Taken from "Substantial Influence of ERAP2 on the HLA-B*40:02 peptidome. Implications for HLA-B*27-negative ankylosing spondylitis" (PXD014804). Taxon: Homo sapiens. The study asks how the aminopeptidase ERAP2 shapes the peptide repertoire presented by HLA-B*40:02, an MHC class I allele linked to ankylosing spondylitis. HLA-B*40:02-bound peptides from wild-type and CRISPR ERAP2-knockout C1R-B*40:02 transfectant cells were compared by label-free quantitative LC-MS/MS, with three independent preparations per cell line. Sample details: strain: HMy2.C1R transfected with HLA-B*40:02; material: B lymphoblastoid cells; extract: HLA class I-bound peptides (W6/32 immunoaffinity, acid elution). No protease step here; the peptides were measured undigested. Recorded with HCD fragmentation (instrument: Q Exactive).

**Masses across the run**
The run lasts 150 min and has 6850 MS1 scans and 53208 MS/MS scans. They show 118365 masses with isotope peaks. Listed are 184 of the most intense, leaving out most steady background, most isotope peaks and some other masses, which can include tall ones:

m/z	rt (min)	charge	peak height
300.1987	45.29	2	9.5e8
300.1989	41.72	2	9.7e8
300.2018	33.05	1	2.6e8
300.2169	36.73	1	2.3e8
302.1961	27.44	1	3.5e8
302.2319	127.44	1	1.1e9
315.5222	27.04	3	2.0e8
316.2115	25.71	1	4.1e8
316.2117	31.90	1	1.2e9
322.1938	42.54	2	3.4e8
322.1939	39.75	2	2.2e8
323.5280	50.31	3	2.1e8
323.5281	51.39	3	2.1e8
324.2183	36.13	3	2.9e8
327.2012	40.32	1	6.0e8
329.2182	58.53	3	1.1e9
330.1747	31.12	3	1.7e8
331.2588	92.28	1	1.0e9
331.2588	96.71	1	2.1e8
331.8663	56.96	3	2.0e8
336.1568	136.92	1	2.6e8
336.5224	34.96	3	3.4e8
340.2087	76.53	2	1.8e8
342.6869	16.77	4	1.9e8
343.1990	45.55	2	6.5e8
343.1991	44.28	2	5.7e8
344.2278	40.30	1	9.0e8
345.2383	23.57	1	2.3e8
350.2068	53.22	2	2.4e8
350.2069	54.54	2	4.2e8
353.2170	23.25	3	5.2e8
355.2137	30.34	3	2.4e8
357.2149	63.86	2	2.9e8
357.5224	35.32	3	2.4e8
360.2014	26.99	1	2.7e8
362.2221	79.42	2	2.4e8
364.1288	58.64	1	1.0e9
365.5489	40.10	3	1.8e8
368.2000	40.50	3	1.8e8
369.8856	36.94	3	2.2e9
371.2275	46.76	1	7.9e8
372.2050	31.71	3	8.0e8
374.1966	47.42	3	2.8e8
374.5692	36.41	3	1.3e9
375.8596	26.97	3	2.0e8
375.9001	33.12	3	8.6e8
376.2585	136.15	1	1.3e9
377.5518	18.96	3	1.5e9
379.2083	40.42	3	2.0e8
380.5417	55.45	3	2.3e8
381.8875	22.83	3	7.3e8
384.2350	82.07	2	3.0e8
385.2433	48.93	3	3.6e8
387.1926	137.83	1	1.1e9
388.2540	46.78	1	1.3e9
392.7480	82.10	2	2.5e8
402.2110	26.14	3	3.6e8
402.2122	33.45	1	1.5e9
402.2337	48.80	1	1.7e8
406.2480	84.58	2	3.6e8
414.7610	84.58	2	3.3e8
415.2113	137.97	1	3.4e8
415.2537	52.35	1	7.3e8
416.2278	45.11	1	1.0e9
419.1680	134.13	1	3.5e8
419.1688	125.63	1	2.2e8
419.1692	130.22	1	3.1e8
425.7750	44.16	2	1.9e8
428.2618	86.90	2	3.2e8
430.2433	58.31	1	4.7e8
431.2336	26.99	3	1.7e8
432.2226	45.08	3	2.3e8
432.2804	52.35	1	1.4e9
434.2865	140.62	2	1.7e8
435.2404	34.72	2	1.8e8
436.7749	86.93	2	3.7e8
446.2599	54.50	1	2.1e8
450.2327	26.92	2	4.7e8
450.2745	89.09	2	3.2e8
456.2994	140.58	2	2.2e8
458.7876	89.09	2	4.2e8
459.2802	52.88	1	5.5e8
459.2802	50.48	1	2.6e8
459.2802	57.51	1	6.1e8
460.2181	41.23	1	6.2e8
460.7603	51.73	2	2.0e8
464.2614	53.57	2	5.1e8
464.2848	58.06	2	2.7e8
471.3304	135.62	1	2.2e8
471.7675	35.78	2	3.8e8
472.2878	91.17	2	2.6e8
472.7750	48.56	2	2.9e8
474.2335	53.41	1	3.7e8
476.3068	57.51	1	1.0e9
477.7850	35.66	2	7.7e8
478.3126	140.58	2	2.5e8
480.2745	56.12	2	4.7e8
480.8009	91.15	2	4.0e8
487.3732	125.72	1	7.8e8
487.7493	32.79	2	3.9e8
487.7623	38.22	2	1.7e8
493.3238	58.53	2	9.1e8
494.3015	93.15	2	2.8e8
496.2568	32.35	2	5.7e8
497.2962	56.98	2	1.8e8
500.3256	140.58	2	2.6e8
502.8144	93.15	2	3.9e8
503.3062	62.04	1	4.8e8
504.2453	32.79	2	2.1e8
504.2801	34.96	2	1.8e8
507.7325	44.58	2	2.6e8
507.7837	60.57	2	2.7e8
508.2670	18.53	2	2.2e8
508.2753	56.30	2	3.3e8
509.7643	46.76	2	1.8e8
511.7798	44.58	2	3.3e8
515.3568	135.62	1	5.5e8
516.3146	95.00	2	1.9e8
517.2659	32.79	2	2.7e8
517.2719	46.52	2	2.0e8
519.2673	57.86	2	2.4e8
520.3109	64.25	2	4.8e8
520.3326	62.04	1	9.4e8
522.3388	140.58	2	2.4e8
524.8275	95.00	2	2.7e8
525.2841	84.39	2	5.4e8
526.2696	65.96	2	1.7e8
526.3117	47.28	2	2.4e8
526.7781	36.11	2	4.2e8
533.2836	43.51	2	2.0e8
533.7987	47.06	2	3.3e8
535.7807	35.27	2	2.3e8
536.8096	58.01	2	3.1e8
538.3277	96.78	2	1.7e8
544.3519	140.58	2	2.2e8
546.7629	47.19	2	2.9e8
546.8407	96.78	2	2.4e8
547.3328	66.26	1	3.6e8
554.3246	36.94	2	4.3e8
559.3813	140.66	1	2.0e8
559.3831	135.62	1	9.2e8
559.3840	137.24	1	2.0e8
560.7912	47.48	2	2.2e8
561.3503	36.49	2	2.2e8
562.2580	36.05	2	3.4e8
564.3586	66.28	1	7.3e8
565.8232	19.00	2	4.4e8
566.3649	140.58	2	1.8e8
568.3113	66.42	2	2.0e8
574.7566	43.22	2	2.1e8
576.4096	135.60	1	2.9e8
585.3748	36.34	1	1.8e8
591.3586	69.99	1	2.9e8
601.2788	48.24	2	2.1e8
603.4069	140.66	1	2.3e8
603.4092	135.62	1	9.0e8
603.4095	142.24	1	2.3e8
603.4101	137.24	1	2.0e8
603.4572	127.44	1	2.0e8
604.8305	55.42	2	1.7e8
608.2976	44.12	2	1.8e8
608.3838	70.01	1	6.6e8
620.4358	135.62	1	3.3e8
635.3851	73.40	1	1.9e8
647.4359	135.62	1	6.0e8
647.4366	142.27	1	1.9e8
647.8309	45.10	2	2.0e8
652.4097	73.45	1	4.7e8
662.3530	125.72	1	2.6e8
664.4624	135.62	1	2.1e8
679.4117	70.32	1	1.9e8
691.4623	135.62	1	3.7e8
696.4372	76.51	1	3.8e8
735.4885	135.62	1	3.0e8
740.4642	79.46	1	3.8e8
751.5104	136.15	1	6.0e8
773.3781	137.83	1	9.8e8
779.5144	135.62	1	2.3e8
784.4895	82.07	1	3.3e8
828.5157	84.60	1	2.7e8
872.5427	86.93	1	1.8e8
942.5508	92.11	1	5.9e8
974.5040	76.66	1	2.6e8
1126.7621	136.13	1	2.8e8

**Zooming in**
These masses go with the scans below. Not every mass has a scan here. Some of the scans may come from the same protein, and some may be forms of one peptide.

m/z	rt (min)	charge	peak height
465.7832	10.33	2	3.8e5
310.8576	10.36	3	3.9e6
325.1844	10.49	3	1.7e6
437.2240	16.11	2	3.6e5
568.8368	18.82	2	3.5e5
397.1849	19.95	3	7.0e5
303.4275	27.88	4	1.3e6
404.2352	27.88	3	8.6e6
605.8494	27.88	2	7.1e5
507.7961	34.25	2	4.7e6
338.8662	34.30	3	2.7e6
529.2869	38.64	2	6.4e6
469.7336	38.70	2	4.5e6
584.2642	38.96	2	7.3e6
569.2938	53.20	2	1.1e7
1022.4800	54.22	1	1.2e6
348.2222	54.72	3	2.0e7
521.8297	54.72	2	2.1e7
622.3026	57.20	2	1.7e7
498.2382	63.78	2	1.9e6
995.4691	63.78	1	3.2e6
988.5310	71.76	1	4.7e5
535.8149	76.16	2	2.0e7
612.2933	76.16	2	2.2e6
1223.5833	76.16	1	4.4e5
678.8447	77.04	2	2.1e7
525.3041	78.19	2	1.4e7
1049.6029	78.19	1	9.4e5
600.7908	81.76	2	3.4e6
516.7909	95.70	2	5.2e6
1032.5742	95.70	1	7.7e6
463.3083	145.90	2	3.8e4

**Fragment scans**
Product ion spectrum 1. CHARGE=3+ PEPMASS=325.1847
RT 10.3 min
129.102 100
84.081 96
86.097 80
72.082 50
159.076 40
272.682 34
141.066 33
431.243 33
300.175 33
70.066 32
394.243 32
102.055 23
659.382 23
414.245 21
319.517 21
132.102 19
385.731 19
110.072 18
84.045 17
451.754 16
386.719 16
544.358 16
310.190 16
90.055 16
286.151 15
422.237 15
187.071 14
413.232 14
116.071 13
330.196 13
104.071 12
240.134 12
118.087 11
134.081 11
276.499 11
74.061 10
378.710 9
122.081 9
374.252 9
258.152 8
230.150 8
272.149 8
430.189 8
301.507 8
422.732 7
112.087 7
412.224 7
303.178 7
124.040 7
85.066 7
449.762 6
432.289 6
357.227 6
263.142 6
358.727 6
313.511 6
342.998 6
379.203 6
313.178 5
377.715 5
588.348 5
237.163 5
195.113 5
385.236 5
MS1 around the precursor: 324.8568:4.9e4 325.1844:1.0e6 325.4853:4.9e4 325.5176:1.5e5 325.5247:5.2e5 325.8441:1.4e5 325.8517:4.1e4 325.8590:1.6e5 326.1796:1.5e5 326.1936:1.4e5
Call: GEKDGIRKA (confidence 99%)
From: Hexokinase-2 (HK2, P52789)
Annotation: imm. E-H2O at 84.045, imm. K-NH3 at 84.081, imm. L/I at 86.097, y1 at 90.055, imm. E at 102.055, imm. R-NH3 at 112.087, a2 at 159.076, b2 at 187.071, y5²⁺ at 272.682, y6²⁺ at 330.196, y3-NH3 at 357.227, y3 at 374.252, b7²⁺ at 378.710, y7-H2O²⁺ at 385.236, y7-NH3²⁺ at 385.731, y7²⁺ at 394.243, b4 at 430.189, y8-H2O²⁺ at 449.762, y5 at 544.358, y6 at 659.382

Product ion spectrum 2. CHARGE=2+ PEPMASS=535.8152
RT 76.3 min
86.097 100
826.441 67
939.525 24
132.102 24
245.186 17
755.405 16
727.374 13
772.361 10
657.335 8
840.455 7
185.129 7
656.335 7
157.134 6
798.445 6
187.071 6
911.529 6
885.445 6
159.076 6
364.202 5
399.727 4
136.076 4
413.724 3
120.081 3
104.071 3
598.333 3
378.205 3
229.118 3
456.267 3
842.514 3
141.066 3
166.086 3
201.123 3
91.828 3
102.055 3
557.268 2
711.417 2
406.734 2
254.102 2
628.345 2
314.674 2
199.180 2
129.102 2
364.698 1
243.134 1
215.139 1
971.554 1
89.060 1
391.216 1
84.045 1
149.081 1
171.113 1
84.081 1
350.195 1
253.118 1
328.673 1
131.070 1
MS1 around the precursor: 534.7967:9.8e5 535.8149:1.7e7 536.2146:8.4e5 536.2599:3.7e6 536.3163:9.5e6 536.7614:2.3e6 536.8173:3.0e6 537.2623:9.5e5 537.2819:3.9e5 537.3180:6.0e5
Call: VEGRDVVALI (confidence 99%)
From: Hexokinase-2 (HK2, P52789)
Annotation: imm. E-H2O at 84.045, imm. L/I at 86.097, imm. E at 102.055, y1 at 132.102, internal AL-CO at 157.134, internal EG-CO at 159.076, internal VA at 171.113, internal AL at 185.129, internal EG at 187.071, a2 at 201.123, b2 at 229.118, y2 at 245.186, b6²⁺ at 328.673, b7²⁺ at 378.205, b8²⁺ at 413.724, b5 at 557.268, a6 at 628.345, b6 at 656.335, b7 at 755.405, a8 at 798.445, b8 at 826.441, y8 at 842.514, a9 at 911.529, b9 at 939.525, y9 at 971.554

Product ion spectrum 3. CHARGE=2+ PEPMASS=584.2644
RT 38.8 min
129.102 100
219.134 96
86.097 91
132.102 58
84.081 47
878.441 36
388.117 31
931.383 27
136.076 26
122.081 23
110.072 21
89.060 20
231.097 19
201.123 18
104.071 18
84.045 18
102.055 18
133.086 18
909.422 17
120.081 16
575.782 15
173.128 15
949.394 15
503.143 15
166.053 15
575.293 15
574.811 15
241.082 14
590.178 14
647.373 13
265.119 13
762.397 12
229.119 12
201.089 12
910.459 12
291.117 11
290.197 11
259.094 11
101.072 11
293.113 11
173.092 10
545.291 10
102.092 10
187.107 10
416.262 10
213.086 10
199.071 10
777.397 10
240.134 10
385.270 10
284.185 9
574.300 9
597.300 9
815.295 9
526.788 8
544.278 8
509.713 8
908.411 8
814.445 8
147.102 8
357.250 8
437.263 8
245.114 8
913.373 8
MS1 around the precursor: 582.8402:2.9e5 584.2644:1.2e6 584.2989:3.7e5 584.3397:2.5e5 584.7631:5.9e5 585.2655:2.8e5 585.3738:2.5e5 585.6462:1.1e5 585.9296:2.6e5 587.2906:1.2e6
Call: EEM(ox)DSNKVSL (confidence 99%)
From: HEAT repeat-containing protein 1 (HEATR1, Q9H583)
Annotation: imm. E-H2O at 84.045, imm. K-NH3 at 84.081, imm. L/I at 86.097, a1 at 102.055, y1 at 132.102, y2-H2O at 201.123, y2 at 219.134, a2 at 231.097, b2-H2O at 241.082, b2 at 259.094, b3-H2O at 388.117, b4-H2O at 503.143, b9-H2O²⁺ at 509.713, b5-H2O at 590.178, y6 at 647.373, y7 at 762.397, b8-H2O at 931.383, b8 at 949.394

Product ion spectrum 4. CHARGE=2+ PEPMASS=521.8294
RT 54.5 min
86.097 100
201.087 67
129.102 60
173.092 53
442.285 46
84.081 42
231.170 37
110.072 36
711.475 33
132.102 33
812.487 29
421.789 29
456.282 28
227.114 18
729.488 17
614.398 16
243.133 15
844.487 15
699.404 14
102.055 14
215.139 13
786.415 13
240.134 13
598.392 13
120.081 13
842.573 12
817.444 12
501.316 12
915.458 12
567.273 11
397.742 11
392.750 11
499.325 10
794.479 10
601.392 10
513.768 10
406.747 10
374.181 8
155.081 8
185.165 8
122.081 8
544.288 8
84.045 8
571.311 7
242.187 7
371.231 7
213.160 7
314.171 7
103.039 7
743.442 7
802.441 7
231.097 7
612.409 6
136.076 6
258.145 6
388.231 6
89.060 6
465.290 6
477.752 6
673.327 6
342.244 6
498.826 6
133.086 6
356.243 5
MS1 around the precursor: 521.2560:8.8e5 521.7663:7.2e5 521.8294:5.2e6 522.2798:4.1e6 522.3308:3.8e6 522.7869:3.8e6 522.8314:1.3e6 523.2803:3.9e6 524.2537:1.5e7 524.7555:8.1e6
Call: AELKEKIVL (confidence 99%)
From: Protein Mis18-beta (OIP5, O43482)
Annotation: imm. E-H2O at 84.045, imm. K-NH3 at 84.081, imm. L/I at 86.097, imm. E at 102.055, y1 at 132.102, a2 at 173.092, b2 at 201.087, y2-H2O at 213.160, internal EL-CO at 215.139, y2 at 231.170, internal KE-H2O at 240.134, internal LK at 242.187, internal EL at 243.133, internal KE at 258.145, b3 at 314.171, y6-H2O²⁺ at 356.243, internal ELK at 371.231, b7-H2O²⁺ at 397.742, b7²⁺ at 406.747, y7²⁺ at 421.789, b8²⁺ at 456.282, internal LKEK at 499.325, b5 at 571.311, y5 at 601.392, b6 at 699.404, y6-H2O at 711.475, y6 at 729.488, b7-H2O at 794.479, b7 at 812.487, y7 at 842.573

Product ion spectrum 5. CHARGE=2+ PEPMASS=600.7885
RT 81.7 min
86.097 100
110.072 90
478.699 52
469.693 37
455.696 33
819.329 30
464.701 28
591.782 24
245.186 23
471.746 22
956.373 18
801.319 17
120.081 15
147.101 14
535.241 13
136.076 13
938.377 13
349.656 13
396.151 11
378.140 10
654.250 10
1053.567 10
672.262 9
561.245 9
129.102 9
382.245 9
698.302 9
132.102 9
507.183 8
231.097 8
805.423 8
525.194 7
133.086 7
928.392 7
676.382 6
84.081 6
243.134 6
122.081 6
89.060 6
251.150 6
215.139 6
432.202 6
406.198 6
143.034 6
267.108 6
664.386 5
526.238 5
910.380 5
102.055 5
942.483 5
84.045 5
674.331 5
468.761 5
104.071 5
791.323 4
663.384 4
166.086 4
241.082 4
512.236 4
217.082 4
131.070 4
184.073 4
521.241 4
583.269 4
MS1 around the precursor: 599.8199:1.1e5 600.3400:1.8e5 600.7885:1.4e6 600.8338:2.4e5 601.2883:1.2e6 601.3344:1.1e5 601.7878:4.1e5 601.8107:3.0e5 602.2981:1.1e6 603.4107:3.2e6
Call: EEHEFFHIL (confidence 99%)
From: CCR4-NOT transcription complex subunit 8 (CNOT8, Q9UFF9)
Annotation: imm. E-H2O at 84.045, imm. L/I at 86.097, a1 at 102.055, imm. H at 110.072, imm. F at 120.081, y1 at 132.102, a2 at 231.097, b2-H2O at 241.082, y2 at 245.186, internal HI at 251.150, internal EH at 267.108, b3-H2O at 378.140, y3 at 382.245, b3 at 396.151, internal FFH at 432.202, b7-H2O²⁺ at 469.693, y7²⁺ at 471.746, b7²⁺ at 478.699, b4-H2O at 507.183, b4 at 525.194, b8-H2O²⁺ at 526.238, b8²⁺ at 535.241, internal HEFF at 561.245, precursor-H2O²⁺ at 591.782, b5-H2O at 654.250, b5 at 672.262, y5 at 676.382, b6-H2O at 801.319, y6 at 805.423, b6 at 819.329, b7-H2O at 938.377, y7 at 942.483

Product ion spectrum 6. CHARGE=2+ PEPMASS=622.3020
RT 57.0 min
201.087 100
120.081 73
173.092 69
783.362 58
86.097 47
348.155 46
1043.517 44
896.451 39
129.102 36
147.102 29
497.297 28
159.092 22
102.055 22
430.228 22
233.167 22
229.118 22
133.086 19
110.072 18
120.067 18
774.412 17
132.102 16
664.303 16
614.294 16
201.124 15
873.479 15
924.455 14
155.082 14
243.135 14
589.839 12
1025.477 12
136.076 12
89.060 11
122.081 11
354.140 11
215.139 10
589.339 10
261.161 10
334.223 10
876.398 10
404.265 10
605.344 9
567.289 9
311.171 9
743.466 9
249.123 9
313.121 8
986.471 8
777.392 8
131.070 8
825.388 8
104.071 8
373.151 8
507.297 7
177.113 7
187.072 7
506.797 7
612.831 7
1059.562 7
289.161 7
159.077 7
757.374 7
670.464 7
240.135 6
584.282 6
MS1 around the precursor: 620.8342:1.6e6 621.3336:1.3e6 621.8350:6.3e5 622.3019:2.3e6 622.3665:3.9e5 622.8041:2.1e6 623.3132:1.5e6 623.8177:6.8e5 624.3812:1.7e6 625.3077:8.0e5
Call: AEFLSEHPNVT (confidence 99%)
From: DNA dC->dU-editing enzyme APOBEC-3B (APOBEC3B, Q9UH17)
Annotation: imm. L/I at 86.097, y1-H2O at 102.055, imm. H at 110.072, y1 at 120.067, imm. F at 120.081, a2 at 173.092, b2 at 201.087, y2-H2O at 201.124, internal FL-CO at 233.167, internal FL at 261.161, internal PNV at 311.171, b3 at 348.155, internal SEH at 354.140, y4 at 430.228, y5 at 567.289, y7 at 783.362, y8 at 896.451, b9 at 1025.477, y9 at 1043.517

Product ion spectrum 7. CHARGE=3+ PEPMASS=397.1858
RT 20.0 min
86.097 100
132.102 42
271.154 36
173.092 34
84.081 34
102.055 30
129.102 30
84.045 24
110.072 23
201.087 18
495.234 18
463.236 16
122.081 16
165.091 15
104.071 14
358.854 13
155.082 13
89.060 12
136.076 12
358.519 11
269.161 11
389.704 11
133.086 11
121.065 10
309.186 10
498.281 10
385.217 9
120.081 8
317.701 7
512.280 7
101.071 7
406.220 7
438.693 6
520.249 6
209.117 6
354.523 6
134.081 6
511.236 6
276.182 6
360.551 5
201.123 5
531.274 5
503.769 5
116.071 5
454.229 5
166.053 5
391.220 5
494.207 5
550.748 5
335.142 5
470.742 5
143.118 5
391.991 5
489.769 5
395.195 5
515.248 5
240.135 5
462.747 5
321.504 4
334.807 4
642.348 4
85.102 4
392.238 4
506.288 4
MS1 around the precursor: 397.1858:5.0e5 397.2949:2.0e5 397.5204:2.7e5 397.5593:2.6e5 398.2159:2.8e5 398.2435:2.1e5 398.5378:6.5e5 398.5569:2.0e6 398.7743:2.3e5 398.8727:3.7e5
Call: AEAEM(ox)HVHHL (confidence 99%)
From: ELKS/Rab6-interacting/CAST family member 1 (ERC1, Q8IUD2)
Annotation: imm. E-H2O at 84.045, imm. L/I at 86.097, imm. E at 102.055, imm. H at 110.072, y1 at 132.102, a2 at 173.092, b2 at 201.087, y2 at 269.161, y6²⁺ at 395.195, y3 at 406.220, y8-CH4SO²⁺ at 463.236, y8²⁺ at 495.234, y9-H2O²⁺ at 550.748, y5 at 642.348

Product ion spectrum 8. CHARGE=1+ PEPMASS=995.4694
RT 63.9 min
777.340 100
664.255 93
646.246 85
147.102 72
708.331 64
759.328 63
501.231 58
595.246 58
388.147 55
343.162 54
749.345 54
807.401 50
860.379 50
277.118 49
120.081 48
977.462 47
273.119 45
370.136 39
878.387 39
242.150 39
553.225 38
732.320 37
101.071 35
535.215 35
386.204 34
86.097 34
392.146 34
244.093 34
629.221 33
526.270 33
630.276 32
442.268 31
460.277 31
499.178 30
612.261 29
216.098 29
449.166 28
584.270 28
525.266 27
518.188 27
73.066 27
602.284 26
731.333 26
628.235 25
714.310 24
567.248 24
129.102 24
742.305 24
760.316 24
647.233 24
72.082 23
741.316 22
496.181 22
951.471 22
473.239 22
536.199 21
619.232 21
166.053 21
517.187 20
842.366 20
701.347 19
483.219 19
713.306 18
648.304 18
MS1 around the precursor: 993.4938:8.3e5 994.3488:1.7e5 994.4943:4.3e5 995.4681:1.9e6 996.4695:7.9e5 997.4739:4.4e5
Call: FEDGSQLTV (confidence 99%)
From: Lysine-specific demethylase 4B (KDM4B, O94953)
Annotation: imm. V at 72.082, imm. L/I at 86.097, imm. Q at 101.071, imm. F at 120.081, internal GSQ at 273.119, b2 at 277.118, internal GSQL at 386.204, internal DGSQ at 388.147, b3 at 392.146, y4-H2O at 442.268, b4 at 449.166, y4 at 460.277, b5-H2O at 518.188, b5 at 536.199, b6-H2O at 646.246, b6-NH3 at 647.233, b6 at 664.255, y7-H2O at 701.347, a7 at 749.345, b7-H2O at 759.328, b7-NH3 at 760.316, b7 at 777.340, b8-H2O at 860.379, b8 at 878.387, precursor-H2O at 977.462

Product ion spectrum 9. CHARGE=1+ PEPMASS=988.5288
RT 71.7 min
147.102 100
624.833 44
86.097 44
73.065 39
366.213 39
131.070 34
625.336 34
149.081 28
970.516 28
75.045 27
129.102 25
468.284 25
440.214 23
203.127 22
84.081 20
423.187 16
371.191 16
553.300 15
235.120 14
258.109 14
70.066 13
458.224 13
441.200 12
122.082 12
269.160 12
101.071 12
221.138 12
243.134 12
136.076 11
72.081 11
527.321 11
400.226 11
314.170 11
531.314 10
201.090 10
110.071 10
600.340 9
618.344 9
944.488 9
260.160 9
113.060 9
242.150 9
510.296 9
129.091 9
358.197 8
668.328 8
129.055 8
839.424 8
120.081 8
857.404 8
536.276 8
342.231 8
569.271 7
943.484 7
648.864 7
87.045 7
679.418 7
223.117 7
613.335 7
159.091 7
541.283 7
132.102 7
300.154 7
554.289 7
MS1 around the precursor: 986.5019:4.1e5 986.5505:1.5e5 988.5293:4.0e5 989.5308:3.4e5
Call: QEISIGTQI (confidence 95%)
From: Pannexin-1 (PANX1, Q96RD7)
Annotation: imm. L/I at 86.097, a1 at 101.071, y1 at 132.102, y2-H2O at 242.150, b2 at 258.109, y2 at 260.160, b3 at 371.191, b4-H2O at 440.214, b4-NH3 at 441.200, b4 at 458.224, y5 at 531.314, b5-H2O at 553.300, y6-H2O at 600.340, y6 at 618.344, b8-H2O at 839.424, precursor-H2O at 970.516

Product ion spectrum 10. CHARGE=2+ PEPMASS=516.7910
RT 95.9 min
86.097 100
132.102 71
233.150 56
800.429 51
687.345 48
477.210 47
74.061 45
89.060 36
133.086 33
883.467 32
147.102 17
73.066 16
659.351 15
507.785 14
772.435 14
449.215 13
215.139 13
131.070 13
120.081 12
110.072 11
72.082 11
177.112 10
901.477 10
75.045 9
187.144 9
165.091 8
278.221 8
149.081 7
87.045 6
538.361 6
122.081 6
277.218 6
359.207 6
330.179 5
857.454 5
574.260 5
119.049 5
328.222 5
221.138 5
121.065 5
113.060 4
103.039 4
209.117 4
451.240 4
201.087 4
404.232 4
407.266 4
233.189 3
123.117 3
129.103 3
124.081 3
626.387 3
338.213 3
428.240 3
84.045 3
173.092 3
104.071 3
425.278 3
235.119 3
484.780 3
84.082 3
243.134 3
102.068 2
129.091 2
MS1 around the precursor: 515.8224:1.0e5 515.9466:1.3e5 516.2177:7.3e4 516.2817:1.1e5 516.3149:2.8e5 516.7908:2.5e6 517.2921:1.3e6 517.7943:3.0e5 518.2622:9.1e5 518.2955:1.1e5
Call: (pyro)-QEVHPLLTL (confidence 99%)
From: MAU2 chromatid cohesion factor homolog (MAU2, Q9Y6X3)
Annotation: imm. V at 72.082, imm. T at 74.061, a1 at 84.045, imm. L/I at 86.097, imm. H at 110.072, y1 at 132.102, y2-H2O at 215.139, y2 at 233.150, internal HP at 235.119, y3-H2O at 328.222, y6-H2O²⁺ at 338.213, internal PLLT at 425.278, a4 at 449.215, b8²⁺ at 451.240, b4 at 477.210, precursor-H2O²⁺ at 507.785, y5-H2O at 538.361, b5 at 574.260, a6 at 659.351, b6 at 687.345, a7 at 772.435, b7 at 800.429, b8-H2O at 883.467, b8 at 901.477

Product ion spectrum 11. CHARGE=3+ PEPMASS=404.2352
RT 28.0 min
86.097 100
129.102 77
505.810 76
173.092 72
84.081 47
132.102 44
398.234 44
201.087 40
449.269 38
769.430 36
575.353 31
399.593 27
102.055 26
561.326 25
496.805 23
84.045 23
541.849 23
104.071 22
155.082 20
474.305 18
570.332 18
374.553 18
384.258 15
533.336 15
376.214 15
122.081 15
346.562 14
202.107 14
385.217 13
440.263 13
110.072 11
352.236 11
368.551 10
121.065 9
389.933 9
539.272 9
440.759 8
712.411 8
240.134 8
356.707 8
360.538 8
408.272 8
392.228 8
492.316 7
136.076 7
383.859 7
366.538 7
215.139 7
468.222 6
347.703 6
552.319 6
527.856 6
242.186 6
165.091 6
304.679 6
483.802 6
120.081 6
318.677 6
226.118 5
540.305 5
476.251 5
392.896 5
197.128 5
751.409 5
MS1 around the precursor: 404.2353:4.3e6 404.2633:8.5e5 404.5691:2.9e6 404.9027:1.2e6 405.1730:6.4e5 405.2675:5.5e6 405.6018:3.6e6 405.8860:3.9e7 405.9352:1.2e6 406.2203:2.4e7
Call: AELKGHTSRVL (confidence 99%)
From: Cell division cycle protein 20 homolog (CDC20, Q12834)
Annotation: imm. E-H2O at 84.045, imm. K-NH3 at 84.081, imm. L/I at 86.097, imm. E at 102.055, imm. H at 110.072, y1 at 132.102, a2 at 173.092, b2 at 201.087, internal LK at 242.186, b6²⁺ at 318.677, y6-H2O²⁺ at 347.703, y6²⁺ at 356.707, y7-H2O²⁺ at 376.214, y7²⁺ at 385.217, precursor-H2O³⁺ at 398.234, y8-H2O²⁺ at 440.263, y8-NH3²⁺ at 440.759, y8²⁺ at 449.269, y4 at 474.305, y9-H2O²⁺ at 496.805, y9²⁺ at 505.810, b10²⁺ at 540.305, y10-H2O²⁺ at 561.326, y10²⁺ at 570.332, y5 at 575.353, y6 at 712.411, y7 at 769.430

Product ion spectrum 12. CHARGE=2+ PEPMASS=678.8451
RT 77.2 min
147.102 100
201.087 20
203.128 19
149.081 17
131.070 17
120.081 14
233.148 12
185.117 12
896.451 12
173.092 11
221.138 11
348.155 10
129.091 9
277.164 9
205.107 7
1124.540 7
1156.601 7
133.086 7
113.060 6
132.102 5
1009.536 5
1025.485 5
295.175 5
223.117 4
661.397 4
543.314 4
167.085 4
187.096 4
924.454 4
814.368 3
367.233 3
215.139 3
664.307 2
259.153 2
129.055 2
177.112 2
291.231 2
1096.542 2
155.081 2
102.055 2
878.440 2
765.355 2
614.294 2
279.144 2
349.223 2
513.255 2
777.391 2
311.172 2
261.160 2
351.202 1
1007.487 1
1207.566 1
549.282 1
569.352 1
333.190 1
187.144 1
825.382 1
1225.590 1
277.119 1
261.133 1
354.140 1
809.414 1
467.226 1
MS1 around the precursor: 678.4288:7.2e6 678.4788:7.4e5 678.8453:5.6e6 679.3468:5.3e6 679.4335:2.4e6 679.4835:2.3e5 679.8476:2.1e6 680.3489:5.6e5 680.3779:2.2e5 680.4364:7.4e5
Against scan 6, the neutral mass is about 113.09 Da heavier. Shared peaks include that scan's b2 and b3. Moved by the same mass: scan 6's y1 to 233.148 (y2 here), y4 to 543.314 (y5 here), y7 to 896.451 (y8 here), y8 to 1009.536 (y9 here), y9 to 1156.601 (y10 here).
Call: AEFLSEHPNVTL (confidence 99%)
From: DNA dC->dU-editing enzyme APOBEC-3B (APOBEC3B, Q9UH17)
Annotation: imm. E at 102.055, imm. F at 120.081, y1 at 132.102, a2 at 173.092, b2 at 201.087, y2-H2O at 215.139, y2 at 233.148, internal PNV at 311.172, b3 at 348.155, internal SEH at 354.140, internal LSEH at 467.226, y5 at 543.314, y7 at 809.414, b7 at 814.368, y8-H2O at 878.440, y8 at 896.451, y9 at 1009.536, a10 at 1096.542, b10 at 1124.540, y10 at 1156.601, b11-H2O at 1207.566, b11 at 1225.590

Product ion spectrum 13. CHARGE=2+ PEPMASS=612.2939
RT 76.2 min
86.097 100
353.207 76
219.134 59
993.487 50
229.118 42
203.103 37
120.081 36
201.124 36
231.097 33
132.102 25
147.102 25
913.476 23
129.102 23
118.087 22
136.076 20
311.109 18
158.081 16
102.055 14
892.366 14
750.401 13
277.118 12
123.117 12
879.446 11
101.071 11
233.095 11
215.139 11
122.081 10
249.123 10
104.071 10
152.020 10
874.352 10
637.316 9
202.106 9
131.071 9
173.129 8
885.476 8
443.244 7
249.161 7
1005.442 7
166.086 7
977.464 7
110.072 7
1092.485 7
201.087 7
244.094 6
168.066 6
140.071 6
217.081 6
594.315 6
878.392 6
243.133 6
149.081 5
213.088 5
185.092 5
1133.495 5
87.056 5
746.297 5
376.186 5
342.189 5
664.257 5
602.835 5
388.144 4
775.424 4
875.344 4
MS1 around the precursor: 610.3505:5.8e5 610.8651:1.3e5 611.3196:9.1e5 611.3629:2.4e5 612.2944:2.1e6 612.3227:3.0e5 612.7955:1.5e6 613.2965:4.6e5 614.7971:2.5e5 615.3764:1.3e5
Call: VEFEDGSQLTV (confidence 99%)
From: Lysine-specific demethylase 4B (KDM4B, O94953)
Annotation: imm. L/I at 86.097, imm. Q at 101.071, imm. E at 102.055, y1 at 118.087, imm. F at 120.081, a2 at 201.124, y2 at 219.134, b2 at 229.118, b3 at 376.186, internal DGSQ at 388.144, b7-H2O at 746.297, b8-H2O at 874.352, b8-NH3 at 875.344, b8 at 892.366, y9-H2O at 977.464

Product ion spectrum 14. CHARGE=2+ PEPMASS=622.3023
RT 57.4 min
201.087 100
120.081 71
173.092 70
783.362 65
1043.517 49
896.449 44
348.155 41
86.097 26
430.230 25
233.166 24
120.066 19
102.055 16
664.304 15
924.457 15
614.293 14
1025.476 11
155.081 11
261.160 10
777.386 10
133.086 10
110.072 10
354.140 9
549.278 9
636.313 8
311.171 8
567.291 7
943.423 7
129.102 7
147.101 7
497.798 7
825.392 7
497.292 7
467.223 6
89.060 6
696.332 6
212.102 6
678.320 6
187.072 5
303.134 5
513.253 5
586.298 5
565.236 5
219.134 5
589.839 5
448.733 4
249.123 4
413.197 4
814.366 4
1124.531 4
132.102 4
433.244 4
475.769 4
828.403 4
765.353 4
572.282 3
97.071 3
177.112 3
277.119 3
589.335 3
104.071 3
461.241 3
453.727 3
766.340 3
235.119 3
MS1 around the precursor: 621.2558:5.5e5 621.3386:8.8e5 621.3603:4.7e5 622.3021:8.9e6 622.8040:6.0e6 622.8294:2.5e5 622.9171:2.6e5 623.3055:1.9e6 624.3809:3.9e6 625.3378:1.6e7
Same precursor as scan 6 and at about the same time. Recurring here: that scan's b3, b9, y1, y4, y5, y7, y8 and y9.
Call: AEFLSEHPNVT (confidence 99%)
From: DNA dC->dU-editing enzyme APOBEC-3B (APOBEC3B, Q9UH17)
Annotation: imm. L/I at 86.097, y1-H2O at 102.055, imm. H at 110.072, y1 at 120.066, imm. F at 120.081, a2 at 173.092, b2 at 201.087, internal PN at 212.102, y2 at 219.134, internal FL-CO at 233.166, internal HP at 235.119, internal EF-CO at 249.123, internal FL at 261.160, internal EF at 277.119, internal PNV at 311.171, b3 at 348.155, internal SEH at 354.140, y4-NH3 at 413.197, y4 at 430.230, a4 at 433.244, y8²⁺ at 448.733, b4 at 461.241, internal LSEH at 467.223, y9-H2O²⁺ at 513.253, y5-H2O at 549.278, y5 at 567.291, y6-H2O at 678.320, y6 at 696.332, y7-H2O at 765.353, y7-NH3 at 766.340, y7 at 783.362, b7 at 814.366, y8 at 896.449, b9 at 1025.476, y9 at 1043.517, b10 at 1124.531

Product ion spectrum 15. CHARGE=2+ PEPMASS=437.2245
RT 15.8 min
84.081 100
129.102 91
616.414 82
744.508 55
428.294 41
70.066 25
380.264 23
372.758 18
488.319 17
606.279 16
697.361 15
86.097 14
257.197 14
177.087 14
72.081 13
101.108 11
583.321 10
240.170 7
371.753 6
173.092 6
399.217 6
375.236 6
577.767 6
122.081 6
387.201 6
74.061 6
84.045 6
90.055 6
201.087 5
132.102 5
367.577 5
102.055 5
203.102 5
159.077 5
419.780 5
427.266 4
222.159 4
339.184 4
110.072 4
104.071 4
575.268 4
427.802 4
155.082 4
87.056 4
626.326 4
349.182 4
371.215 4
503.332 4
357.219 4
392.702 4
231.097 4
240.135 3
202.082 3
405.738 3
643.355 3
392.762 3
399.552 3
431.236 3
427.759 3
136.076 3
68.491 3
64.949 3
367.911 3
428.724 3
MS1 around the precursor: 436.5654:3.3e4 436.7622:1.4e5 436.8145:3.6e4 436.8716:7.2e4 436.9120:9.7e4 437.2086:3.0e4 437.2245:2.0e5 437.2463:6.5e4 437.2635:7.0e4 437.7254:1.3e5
Call: TERPVNSA (confidence 99%)
From: Eukaryotic translation initiation factor 3 subunit I (EIF3I, Q13347)
Annotation: imm. P at 70.066, imm. V at 72.081, a1 at 74.061, imm. E-H2O at 84.045, imm. N at 87.056, y1 at 90.055, imm. E at 102.055, y2-H2O at 159.077, y2 at 177.087, a2 at 203.102, b2 at 231.097, b6²⁺ at 349.182, b3 at 387.201, b7²⁺ at 392.702, b5 at 583.321, y6-NH3 at 626.326, y6 at 643.355, b6 at 697.361

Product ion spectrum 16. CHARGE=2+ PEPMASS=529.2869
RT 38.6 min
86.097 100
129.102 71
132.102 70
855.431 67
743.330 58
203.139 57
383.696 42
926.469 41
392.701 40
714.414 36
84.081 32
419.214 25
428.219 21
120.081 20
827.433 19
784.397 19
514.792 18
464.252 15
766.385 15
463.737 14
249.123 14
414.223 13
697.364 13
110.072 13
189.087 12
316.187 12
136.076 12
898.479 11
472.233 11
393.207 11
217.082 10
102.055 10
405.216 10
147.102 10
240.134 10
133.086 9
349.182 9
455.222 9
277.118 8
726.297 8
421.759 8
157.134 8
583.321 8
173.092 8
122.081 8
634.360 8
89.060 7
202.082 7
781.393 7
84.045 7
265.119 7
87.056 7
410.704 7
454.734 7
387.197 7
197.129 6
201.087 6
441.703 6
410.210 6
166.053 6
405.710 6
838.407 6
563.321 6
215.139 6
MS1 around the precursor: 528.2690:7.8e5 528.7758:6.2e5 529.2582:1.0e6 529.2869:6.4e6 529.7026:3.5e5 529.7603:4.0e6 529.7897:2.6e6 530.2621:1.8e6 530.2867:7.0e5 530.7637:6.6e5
Relative to scan 15, this peptide measures about 184.12 Da heavier. Recurring here: scan 15's b3, b5, b6, b6²⁺ and b7²⁺.
Call: TERPVNSAAL (confidence 99%)
From: Eukaryotic translation initiation factor 3 subunit I (EIF3I, Q13347)
Annotation: imm. E-H2O at 84.045, imm. L/I at 86.097, imm. N at 87.056, imm. E at 102.055, y1 at 132.102, internal PV at 197.129, internal NS at 202.082, y2 at 203.139, b6²⁺ at 349.182, b7-H2O²⁺ at 383.696, b3 at 387.197, b7²⁺ at 392.701, b8-H2O²⁺ at 419.214, b8²⁺ at 428.219, b9-H2O²⁺ at 454.734, b9-NH3²⁺ at 455.222, b9²⁺ at 463.737, b5 at 583.321, b6 at 697.364, b7-H2O at 766.385, b7 at 784.397, a8 at 827.433, b8-NH3 at 838.407, b8 at 855.431, a9 at 898.479, b9 at 926.469

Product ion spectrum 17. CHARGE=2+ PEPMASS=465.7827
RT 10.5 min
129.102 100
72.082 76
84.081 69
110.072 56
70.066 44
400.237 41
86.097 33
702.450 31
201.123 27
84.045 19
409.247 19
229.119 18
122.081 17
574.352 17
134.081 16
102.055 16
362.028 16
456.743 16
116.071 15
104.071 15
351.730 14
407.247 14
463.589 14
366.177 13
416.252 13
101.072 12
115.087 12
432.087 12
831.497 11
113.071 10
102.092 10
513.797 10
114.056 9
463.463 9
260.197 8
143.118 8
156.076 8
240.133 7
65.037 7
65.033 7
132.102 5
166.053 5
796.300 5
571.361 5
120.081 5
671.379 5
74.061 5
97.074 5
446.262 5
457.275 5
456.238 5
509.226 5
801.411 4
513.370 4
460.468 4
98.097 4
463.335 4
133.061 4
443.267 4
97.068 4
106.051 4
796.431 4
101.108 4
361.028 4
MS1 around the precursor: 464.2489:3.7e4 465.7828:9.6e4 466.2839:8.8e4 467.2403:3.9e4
Call: VEKKGEKL (confidence 99%)
From: Ataxin-10 (ATXN10, Q9UBB4)
Annotation: imm. V at 72.082, imm. E-H2O at 84.045, imm. K-NH3 at 84.081, imm. L/I at 86.097, imm. K at 101.108, imm. E at 102.055, y1 at 132.102, a2 at 201.123, b2 at 229.119, y2 at 260.197, y6²⁺ at 351.730, b7²⁺ at 400.237, y7-H2O²⁺ at 407.247, y7²⁺ at 416.252, y4 at 446.262, precursor-NH3²⁺ at 457.275, y5 at 574.352, b6 at 671.379, y6 at 702.450, y7 at 831.497

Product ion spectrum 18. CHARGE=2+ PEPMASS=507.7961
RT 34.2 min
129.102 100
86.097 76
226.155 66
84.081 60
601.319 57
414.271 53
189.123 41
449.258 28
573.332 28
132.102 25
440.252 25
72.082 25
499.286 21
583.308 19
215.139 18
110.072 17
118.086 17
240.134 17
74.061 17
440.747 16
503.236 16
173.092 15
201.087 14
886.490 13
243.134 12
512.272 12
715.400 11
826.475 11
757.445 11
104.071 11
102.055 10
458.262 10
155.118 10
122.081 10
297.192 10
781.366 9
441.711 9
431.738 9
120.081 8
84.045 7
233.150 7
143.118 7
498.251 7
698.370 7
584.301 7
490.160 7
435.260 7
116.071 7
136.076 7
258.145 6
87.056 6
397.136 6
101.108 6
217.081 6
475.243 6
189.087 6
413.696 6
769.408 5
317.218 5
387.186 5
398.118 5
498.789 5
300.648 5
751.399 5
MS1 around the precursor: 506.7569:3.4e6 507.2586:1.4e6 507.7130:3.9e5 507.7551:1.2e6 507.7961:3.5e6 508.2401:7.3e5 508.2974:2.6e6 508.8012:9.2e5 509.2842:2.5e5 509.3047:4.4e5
Call: KEETIPKAV (confidence 99%)
From: HEAT repeat-containing protein 1 (HEATR1, Q9H583)
Annotation: imm. V at 72.082, imm. T at 74.061, imm. E-H2O at 84.045, imm. K-NH3 at 84.081, imm. L/I at 86.097, a1 at 101.108, imm. E at 102.055, y1 at 118.086, y2 at 189.123, internal TI at 215.139, internal PK at 226.155, b2-H2O at 240.134, b2 at 258.145, internal PKA at 297.192, y3 at 317.218, b3 at 387.186, y4 at 414.271, b8-H2O²⁺ at 440.252, b8-NH3²⁺ at 440.747, b8²⁺ at 449.258, precursor-H2O²⁺ at 498.789, precursor-NH3²⁺ at 499.286, b5-H2O at 583.308, b5 at 601.319, b6 at 698.370, y7 at 757.445, b7 at 826.475, y8 at 886.490

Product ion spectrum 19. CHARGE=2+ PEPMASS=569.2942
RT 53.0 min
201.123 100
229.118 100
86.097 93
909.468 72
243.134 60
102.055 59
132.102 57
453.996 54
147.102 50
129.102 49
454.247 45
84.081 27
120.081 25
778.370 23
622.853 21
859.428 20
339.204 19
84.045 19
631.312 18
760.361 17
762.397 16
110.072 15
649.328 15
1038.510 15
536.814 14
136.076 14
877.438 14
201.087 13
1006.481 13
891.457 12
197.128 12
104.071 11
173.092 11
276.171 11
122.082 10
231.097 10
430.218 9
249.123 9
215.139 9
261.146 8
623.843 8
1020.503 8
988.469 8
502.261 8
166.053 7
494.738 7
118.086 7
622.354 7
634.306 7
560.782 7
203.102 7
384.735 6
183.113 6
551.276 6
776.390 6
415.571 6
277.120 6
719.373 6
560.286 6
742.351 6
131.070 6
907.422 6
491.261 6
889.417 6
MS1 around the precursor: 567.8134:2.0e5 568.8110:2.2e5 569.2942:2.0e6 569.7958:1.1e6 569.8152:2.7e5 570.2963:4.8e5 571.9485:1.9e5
Call: VEFKSGAGTEL (confidence 99%)
From: Tyrosine-protein phosphatase non-receptor type substrate 1 (SIRPA, P78324) (or a close relative)
Annotation: imm. E-H2O at 84.045, imm. K-NH3 at 84.081, imm. L/I at 86.097, imm. E at 102.055, imm. F at 120.081, y1 at 132.102, a2 at 201.123, internal TE-CO at 203.102, b2 at 229.118, internal TE at 231.097, y2-H2O at 243.134, internal EF-CO at 249.123, y2 at 261.146, internal FK at 276.171, internal EF at 277.120, b9-H2O²⁺ at 430.218, b10-H2O²⁺ at 494.738, precursor-H2O²⁺ at 560.286, precursor-NH3²⁺ at 560.782, b6-NH3 at 631.312, y7 at 634.306, b7 at 719.373, y8 at 762.397, b8 at 776.390, b9-H2O at 859.428, b9 at 877.438, y9-H2O at 891.457, y9 at 909.468, b10-H2O at 988.469, b10 at 1006.481, y10-H2O at 1020.503, y10 at 1038.510

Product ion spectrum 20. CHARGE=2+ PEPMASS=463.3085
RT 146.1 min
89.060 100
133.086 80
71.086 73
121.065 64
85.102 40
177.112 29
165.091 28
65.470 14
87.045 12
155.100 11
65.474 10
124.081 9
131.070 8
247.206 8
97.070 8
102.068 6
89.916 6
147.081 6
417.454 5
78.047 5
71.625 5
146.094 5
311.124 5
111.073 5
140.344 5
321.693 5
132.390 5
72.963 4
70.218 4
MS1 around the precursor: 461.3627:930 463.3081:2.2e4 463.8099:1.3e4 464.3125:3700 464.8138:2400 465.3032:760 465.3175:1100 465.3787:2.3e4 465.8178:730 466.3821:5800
Call: no confident match

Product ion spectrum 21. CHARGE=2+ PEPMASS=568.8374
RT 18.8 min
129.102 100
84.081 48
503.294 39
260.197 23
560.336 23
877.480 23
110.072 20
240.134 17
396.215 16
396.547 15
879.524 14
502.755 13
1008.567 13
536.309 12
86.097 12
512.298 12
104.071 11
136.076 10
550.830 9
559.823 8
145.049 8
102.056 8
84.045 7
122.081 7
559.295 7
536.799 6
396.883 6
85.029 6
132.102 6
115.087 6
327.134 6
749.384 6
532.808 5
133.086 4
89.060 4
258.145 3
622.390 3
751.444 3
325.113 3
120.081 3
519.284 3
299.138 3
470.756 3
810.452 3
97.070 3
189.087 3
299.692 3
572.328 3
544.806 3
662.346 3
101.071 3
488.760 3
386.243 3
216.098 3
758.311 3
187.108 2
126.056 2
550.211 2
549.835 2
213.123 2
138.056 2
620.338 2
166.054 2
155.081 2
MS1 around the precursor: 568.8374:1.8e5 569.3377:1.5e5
Call: KEKEFSKKL (confidence 99%)
From: ATR-interacting protein (ATRIP, Q8WXE1)
Annotation: imm. E-H2O at 84.045, imm. K-NH3 at 84.081, imm. L/I at 86.097, imm. E at 102.056, imm. F at 120.081, y1 at 132.102, b2-H2O at 240.134, b2 at 258.145, y2 at 260.197, b3 at 386.243, b8²⁺ at 503.294, precursor-H2O²⁺ at 559.823, y5 at 622.390, b5 at 662.346, b6 at 749.384, y6 at 751.444, b7 at 877.480, y7 at 879.524, y8 at 1008.567

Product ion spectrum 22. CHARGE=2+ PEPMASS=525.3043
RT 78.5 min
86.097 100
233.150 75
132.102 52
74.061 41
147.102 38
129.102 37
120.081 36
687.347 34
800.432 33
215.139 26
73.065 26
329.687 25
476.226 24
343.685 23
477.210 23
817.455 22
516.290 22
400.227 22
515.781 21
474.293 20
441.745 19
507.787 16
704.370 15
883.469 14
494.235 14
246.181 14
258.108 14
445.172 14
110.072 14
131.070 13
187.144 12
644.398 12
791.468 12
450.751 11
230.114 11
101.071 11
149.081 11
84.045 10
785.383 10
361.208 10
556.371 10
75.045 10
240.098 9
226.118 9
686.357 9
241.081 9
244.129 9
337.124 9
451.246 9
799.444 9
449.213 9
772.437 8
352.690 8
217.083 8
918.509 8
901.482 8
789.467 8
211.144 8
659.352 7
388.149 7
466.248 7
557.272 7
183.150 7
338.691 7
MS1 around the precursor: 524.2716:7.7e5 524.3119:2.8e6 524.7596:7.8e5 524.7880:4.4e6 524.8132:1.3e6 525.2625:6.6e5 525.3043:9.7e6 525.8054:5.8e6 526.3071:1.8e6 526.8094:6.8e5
Relative to scan 10, this peptide measures about 17.03 Da heavier. Shared peaks include that scan's y1 and y2. Moved by the same mass: that scan's b4 to 494.235, b6 to 704.370, b7 to 817.455, b8 to 918.509.
Call: QEVHPLLTL (confidence 99%)
From: MAU2 chromatid cohesion factor homolog (MAU2, Q9Y6X3)
Annotation: imm. T at 74.061, imm. E-H2O at 84.045, imm. L/I at 86.097, a1 at 101.071, imm. H at 110.072, y1 at 132.102, internal PL-CO at 183.150, internal PL at 211.144, y2-H2O at 215.139, a2 at 230.114, y2 at 233.150, b2-H2O at 240.098, b2-NH3 at 241.081, b2 at 258.108, b6-H2O²⁺ at 343.685, b6²⁺ at 352.690, b7-H2O²⁺ at 400.227, b8-H2O²⁺ at 450.751, b8-NH3²⁺ at 451.246, b4-H2O at 476.226, b4-NH3 at 477.210, b4 at 494.235, y5 at 556.371, b6-H2O at 686.357, b6-NH3 at 687.347, b6 at 704.370, a7 at 789.467, b7-H2O at 799.444, b7-NH3 at 800.432, b7 at 817.455, b8-NH3 at 901.482, b8 at 918.509

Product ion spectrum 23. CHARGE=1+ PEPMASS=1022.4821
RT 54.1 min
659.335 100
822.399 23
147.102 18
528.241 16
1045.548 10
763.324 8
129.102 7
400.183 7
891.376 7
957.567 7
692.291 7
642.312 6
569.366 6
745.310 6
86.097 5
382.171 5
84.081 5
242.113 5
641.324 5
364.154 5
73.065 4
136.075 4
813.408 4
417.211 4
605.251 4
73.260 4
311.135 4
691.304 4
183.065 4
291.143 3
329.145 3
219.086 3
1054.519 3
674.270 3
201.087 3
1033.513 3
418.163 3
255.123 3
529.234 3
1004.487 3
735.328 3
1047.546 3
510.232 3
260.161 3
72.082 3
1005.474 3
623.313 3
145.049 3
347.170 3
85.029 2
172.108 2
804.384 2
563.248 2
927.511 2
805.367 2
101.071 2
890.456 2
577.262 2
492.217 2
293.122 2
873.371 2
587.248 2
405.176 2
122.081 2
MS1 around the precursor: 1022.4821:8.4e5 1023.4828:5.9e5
Call: AEYPGSSAQL (confidence 99%)
From: HEAT repeat-containing protein 1 (HEATR1, Q9H583)
Annotation: imm. L/I at 86.097, imm. Q at 101.071, imm. Y at 136.075, b2 at 201.087, internal PGS at 242.113, y2 at 260.161, internal PGSS at 329.145, b3 at 364.154, internal PGSSA at 400.183, internal YPGS at 405.176, internal PGSSAQ at 528.241, a6 at 577.262, b6-H2O at 587.248, b6 at 605.251, y7-H2O at 641.324, y7-NH3 at 642.312, y7 at 659.335, b7-H2O at 674.270, b7 at 692.291, a8 at 735.328, b8-H2O at 745.310, b8 at 763.324, y8-H2O at 804.384, y8-NH3 at 805.367, y8 at 822.399, b9-H2O at 873.371, b9 at 891.376, precursor-H2O at 1004.487

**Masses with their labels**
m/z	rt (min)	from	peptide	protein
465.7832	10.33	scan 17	VEKKGEKL	ATXN10
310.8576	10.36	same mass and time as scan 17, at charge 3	VEKKGEKL	ATXN10
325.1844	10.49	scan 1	GEKDGIRKA	HK2
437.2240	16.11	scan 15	TERPVNSA	EIF3I
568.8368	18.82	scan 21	KEKEFSKKL	ATRIP
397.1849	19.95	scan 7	AEAEM(ox)HVHHL	ERC1
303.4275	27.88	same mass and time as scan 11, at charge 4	AELKGHTSRVL	CDC20
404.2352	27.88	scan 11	AELKGHTSRVL	CDC20
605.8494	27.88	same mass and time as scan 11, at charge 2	AELKGHTSRVL	CDC20
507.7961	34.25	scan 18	KEETIPKAV	HEATR1
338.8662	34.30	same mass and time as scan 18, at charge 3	KEETIPKAV	HEATR1
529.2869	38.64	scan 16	TERPVNSAAL	EIF3I
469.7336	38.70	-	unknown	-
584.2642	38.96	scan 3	EEM(ox)DSNKVSL	HEATR1
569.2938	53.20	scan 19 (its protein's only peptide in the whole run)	VEFKSGAGTEL	SIRPA (or a close relative) (rests on one peptide)
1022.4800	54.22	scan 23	AEYPGSSAQL	HEATR1
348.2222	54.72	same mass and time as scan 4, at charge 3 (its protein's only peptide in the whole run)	AELKEKIVL	OIP5 (rests on one peptide)
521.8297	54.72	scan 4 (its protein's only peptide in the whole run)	AELKEKIVL	OIP5 (rests on one peptide)
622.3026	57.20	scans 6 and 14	AEFLSEHPNVT	APOBEC3B
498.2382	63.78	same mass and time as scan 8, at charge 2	FEDGSQLTV	KDM4B
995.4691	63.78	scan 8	FEDGSQLTV	KDM4B
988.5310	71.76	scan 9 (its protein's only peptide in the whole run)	QEISIGTQI	PANX1 (rests on one peptide)
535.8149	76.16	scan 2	VEGRDVVALI	HK2
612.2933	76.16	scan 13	VEFEDGSQLTV	KDM4B
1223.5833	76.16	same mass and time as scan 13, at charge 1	VEFEDGSQLTV	KDM4B
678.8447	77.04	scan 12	AEFLSEHPNVTL	APOBEC3B
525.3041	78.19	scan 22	QEVHPLLTL	MAU2
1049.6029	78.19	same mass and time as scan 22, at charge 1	QEVHPLLTL	MAU2
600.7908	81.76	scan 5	EEHEFFHIL	CNOT8
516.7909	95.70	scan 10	(pyro)-QEVHPLLTL	MAU2
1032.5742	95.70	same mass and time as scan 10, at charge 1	(pyro)-QEVHPLLTL	MAU2
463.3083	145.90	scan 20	unknown	-

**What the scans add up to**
- Scans 1 and 2: 2 peptides of Hexokinase-2 (HK2, P52789). These scans cover residues 180-189 and 344-352 of its 917 residues.
- Scans 3, 18 and 23: 3 peptides of HEAT repeat-containing protein 1 (HEATR1, Q9H583). These scans cover residues 204-213, 411-420 and 1477-1485 of its 2144 residues.
- Scans 6, 12 and 14: 2 peptides of DNA dC->dU-editing enzyme APOBEC-3B (APOBEC3B, Q9UH17). These scans cover residues 105-116 of its 382 residues.
- Scans 8 and 13: 2 peptides of Lysine-specific demethylase 4B (KDM4B, O94953). These scans cover residues 1008-1018 of its 1096 residues.
- Scans 15 and 16: 2 peptides of Eukaryotic translation initiation factor 3 subunit I (EIF3I, Q13347). These scans cover residues 228-237 of its 325 residues.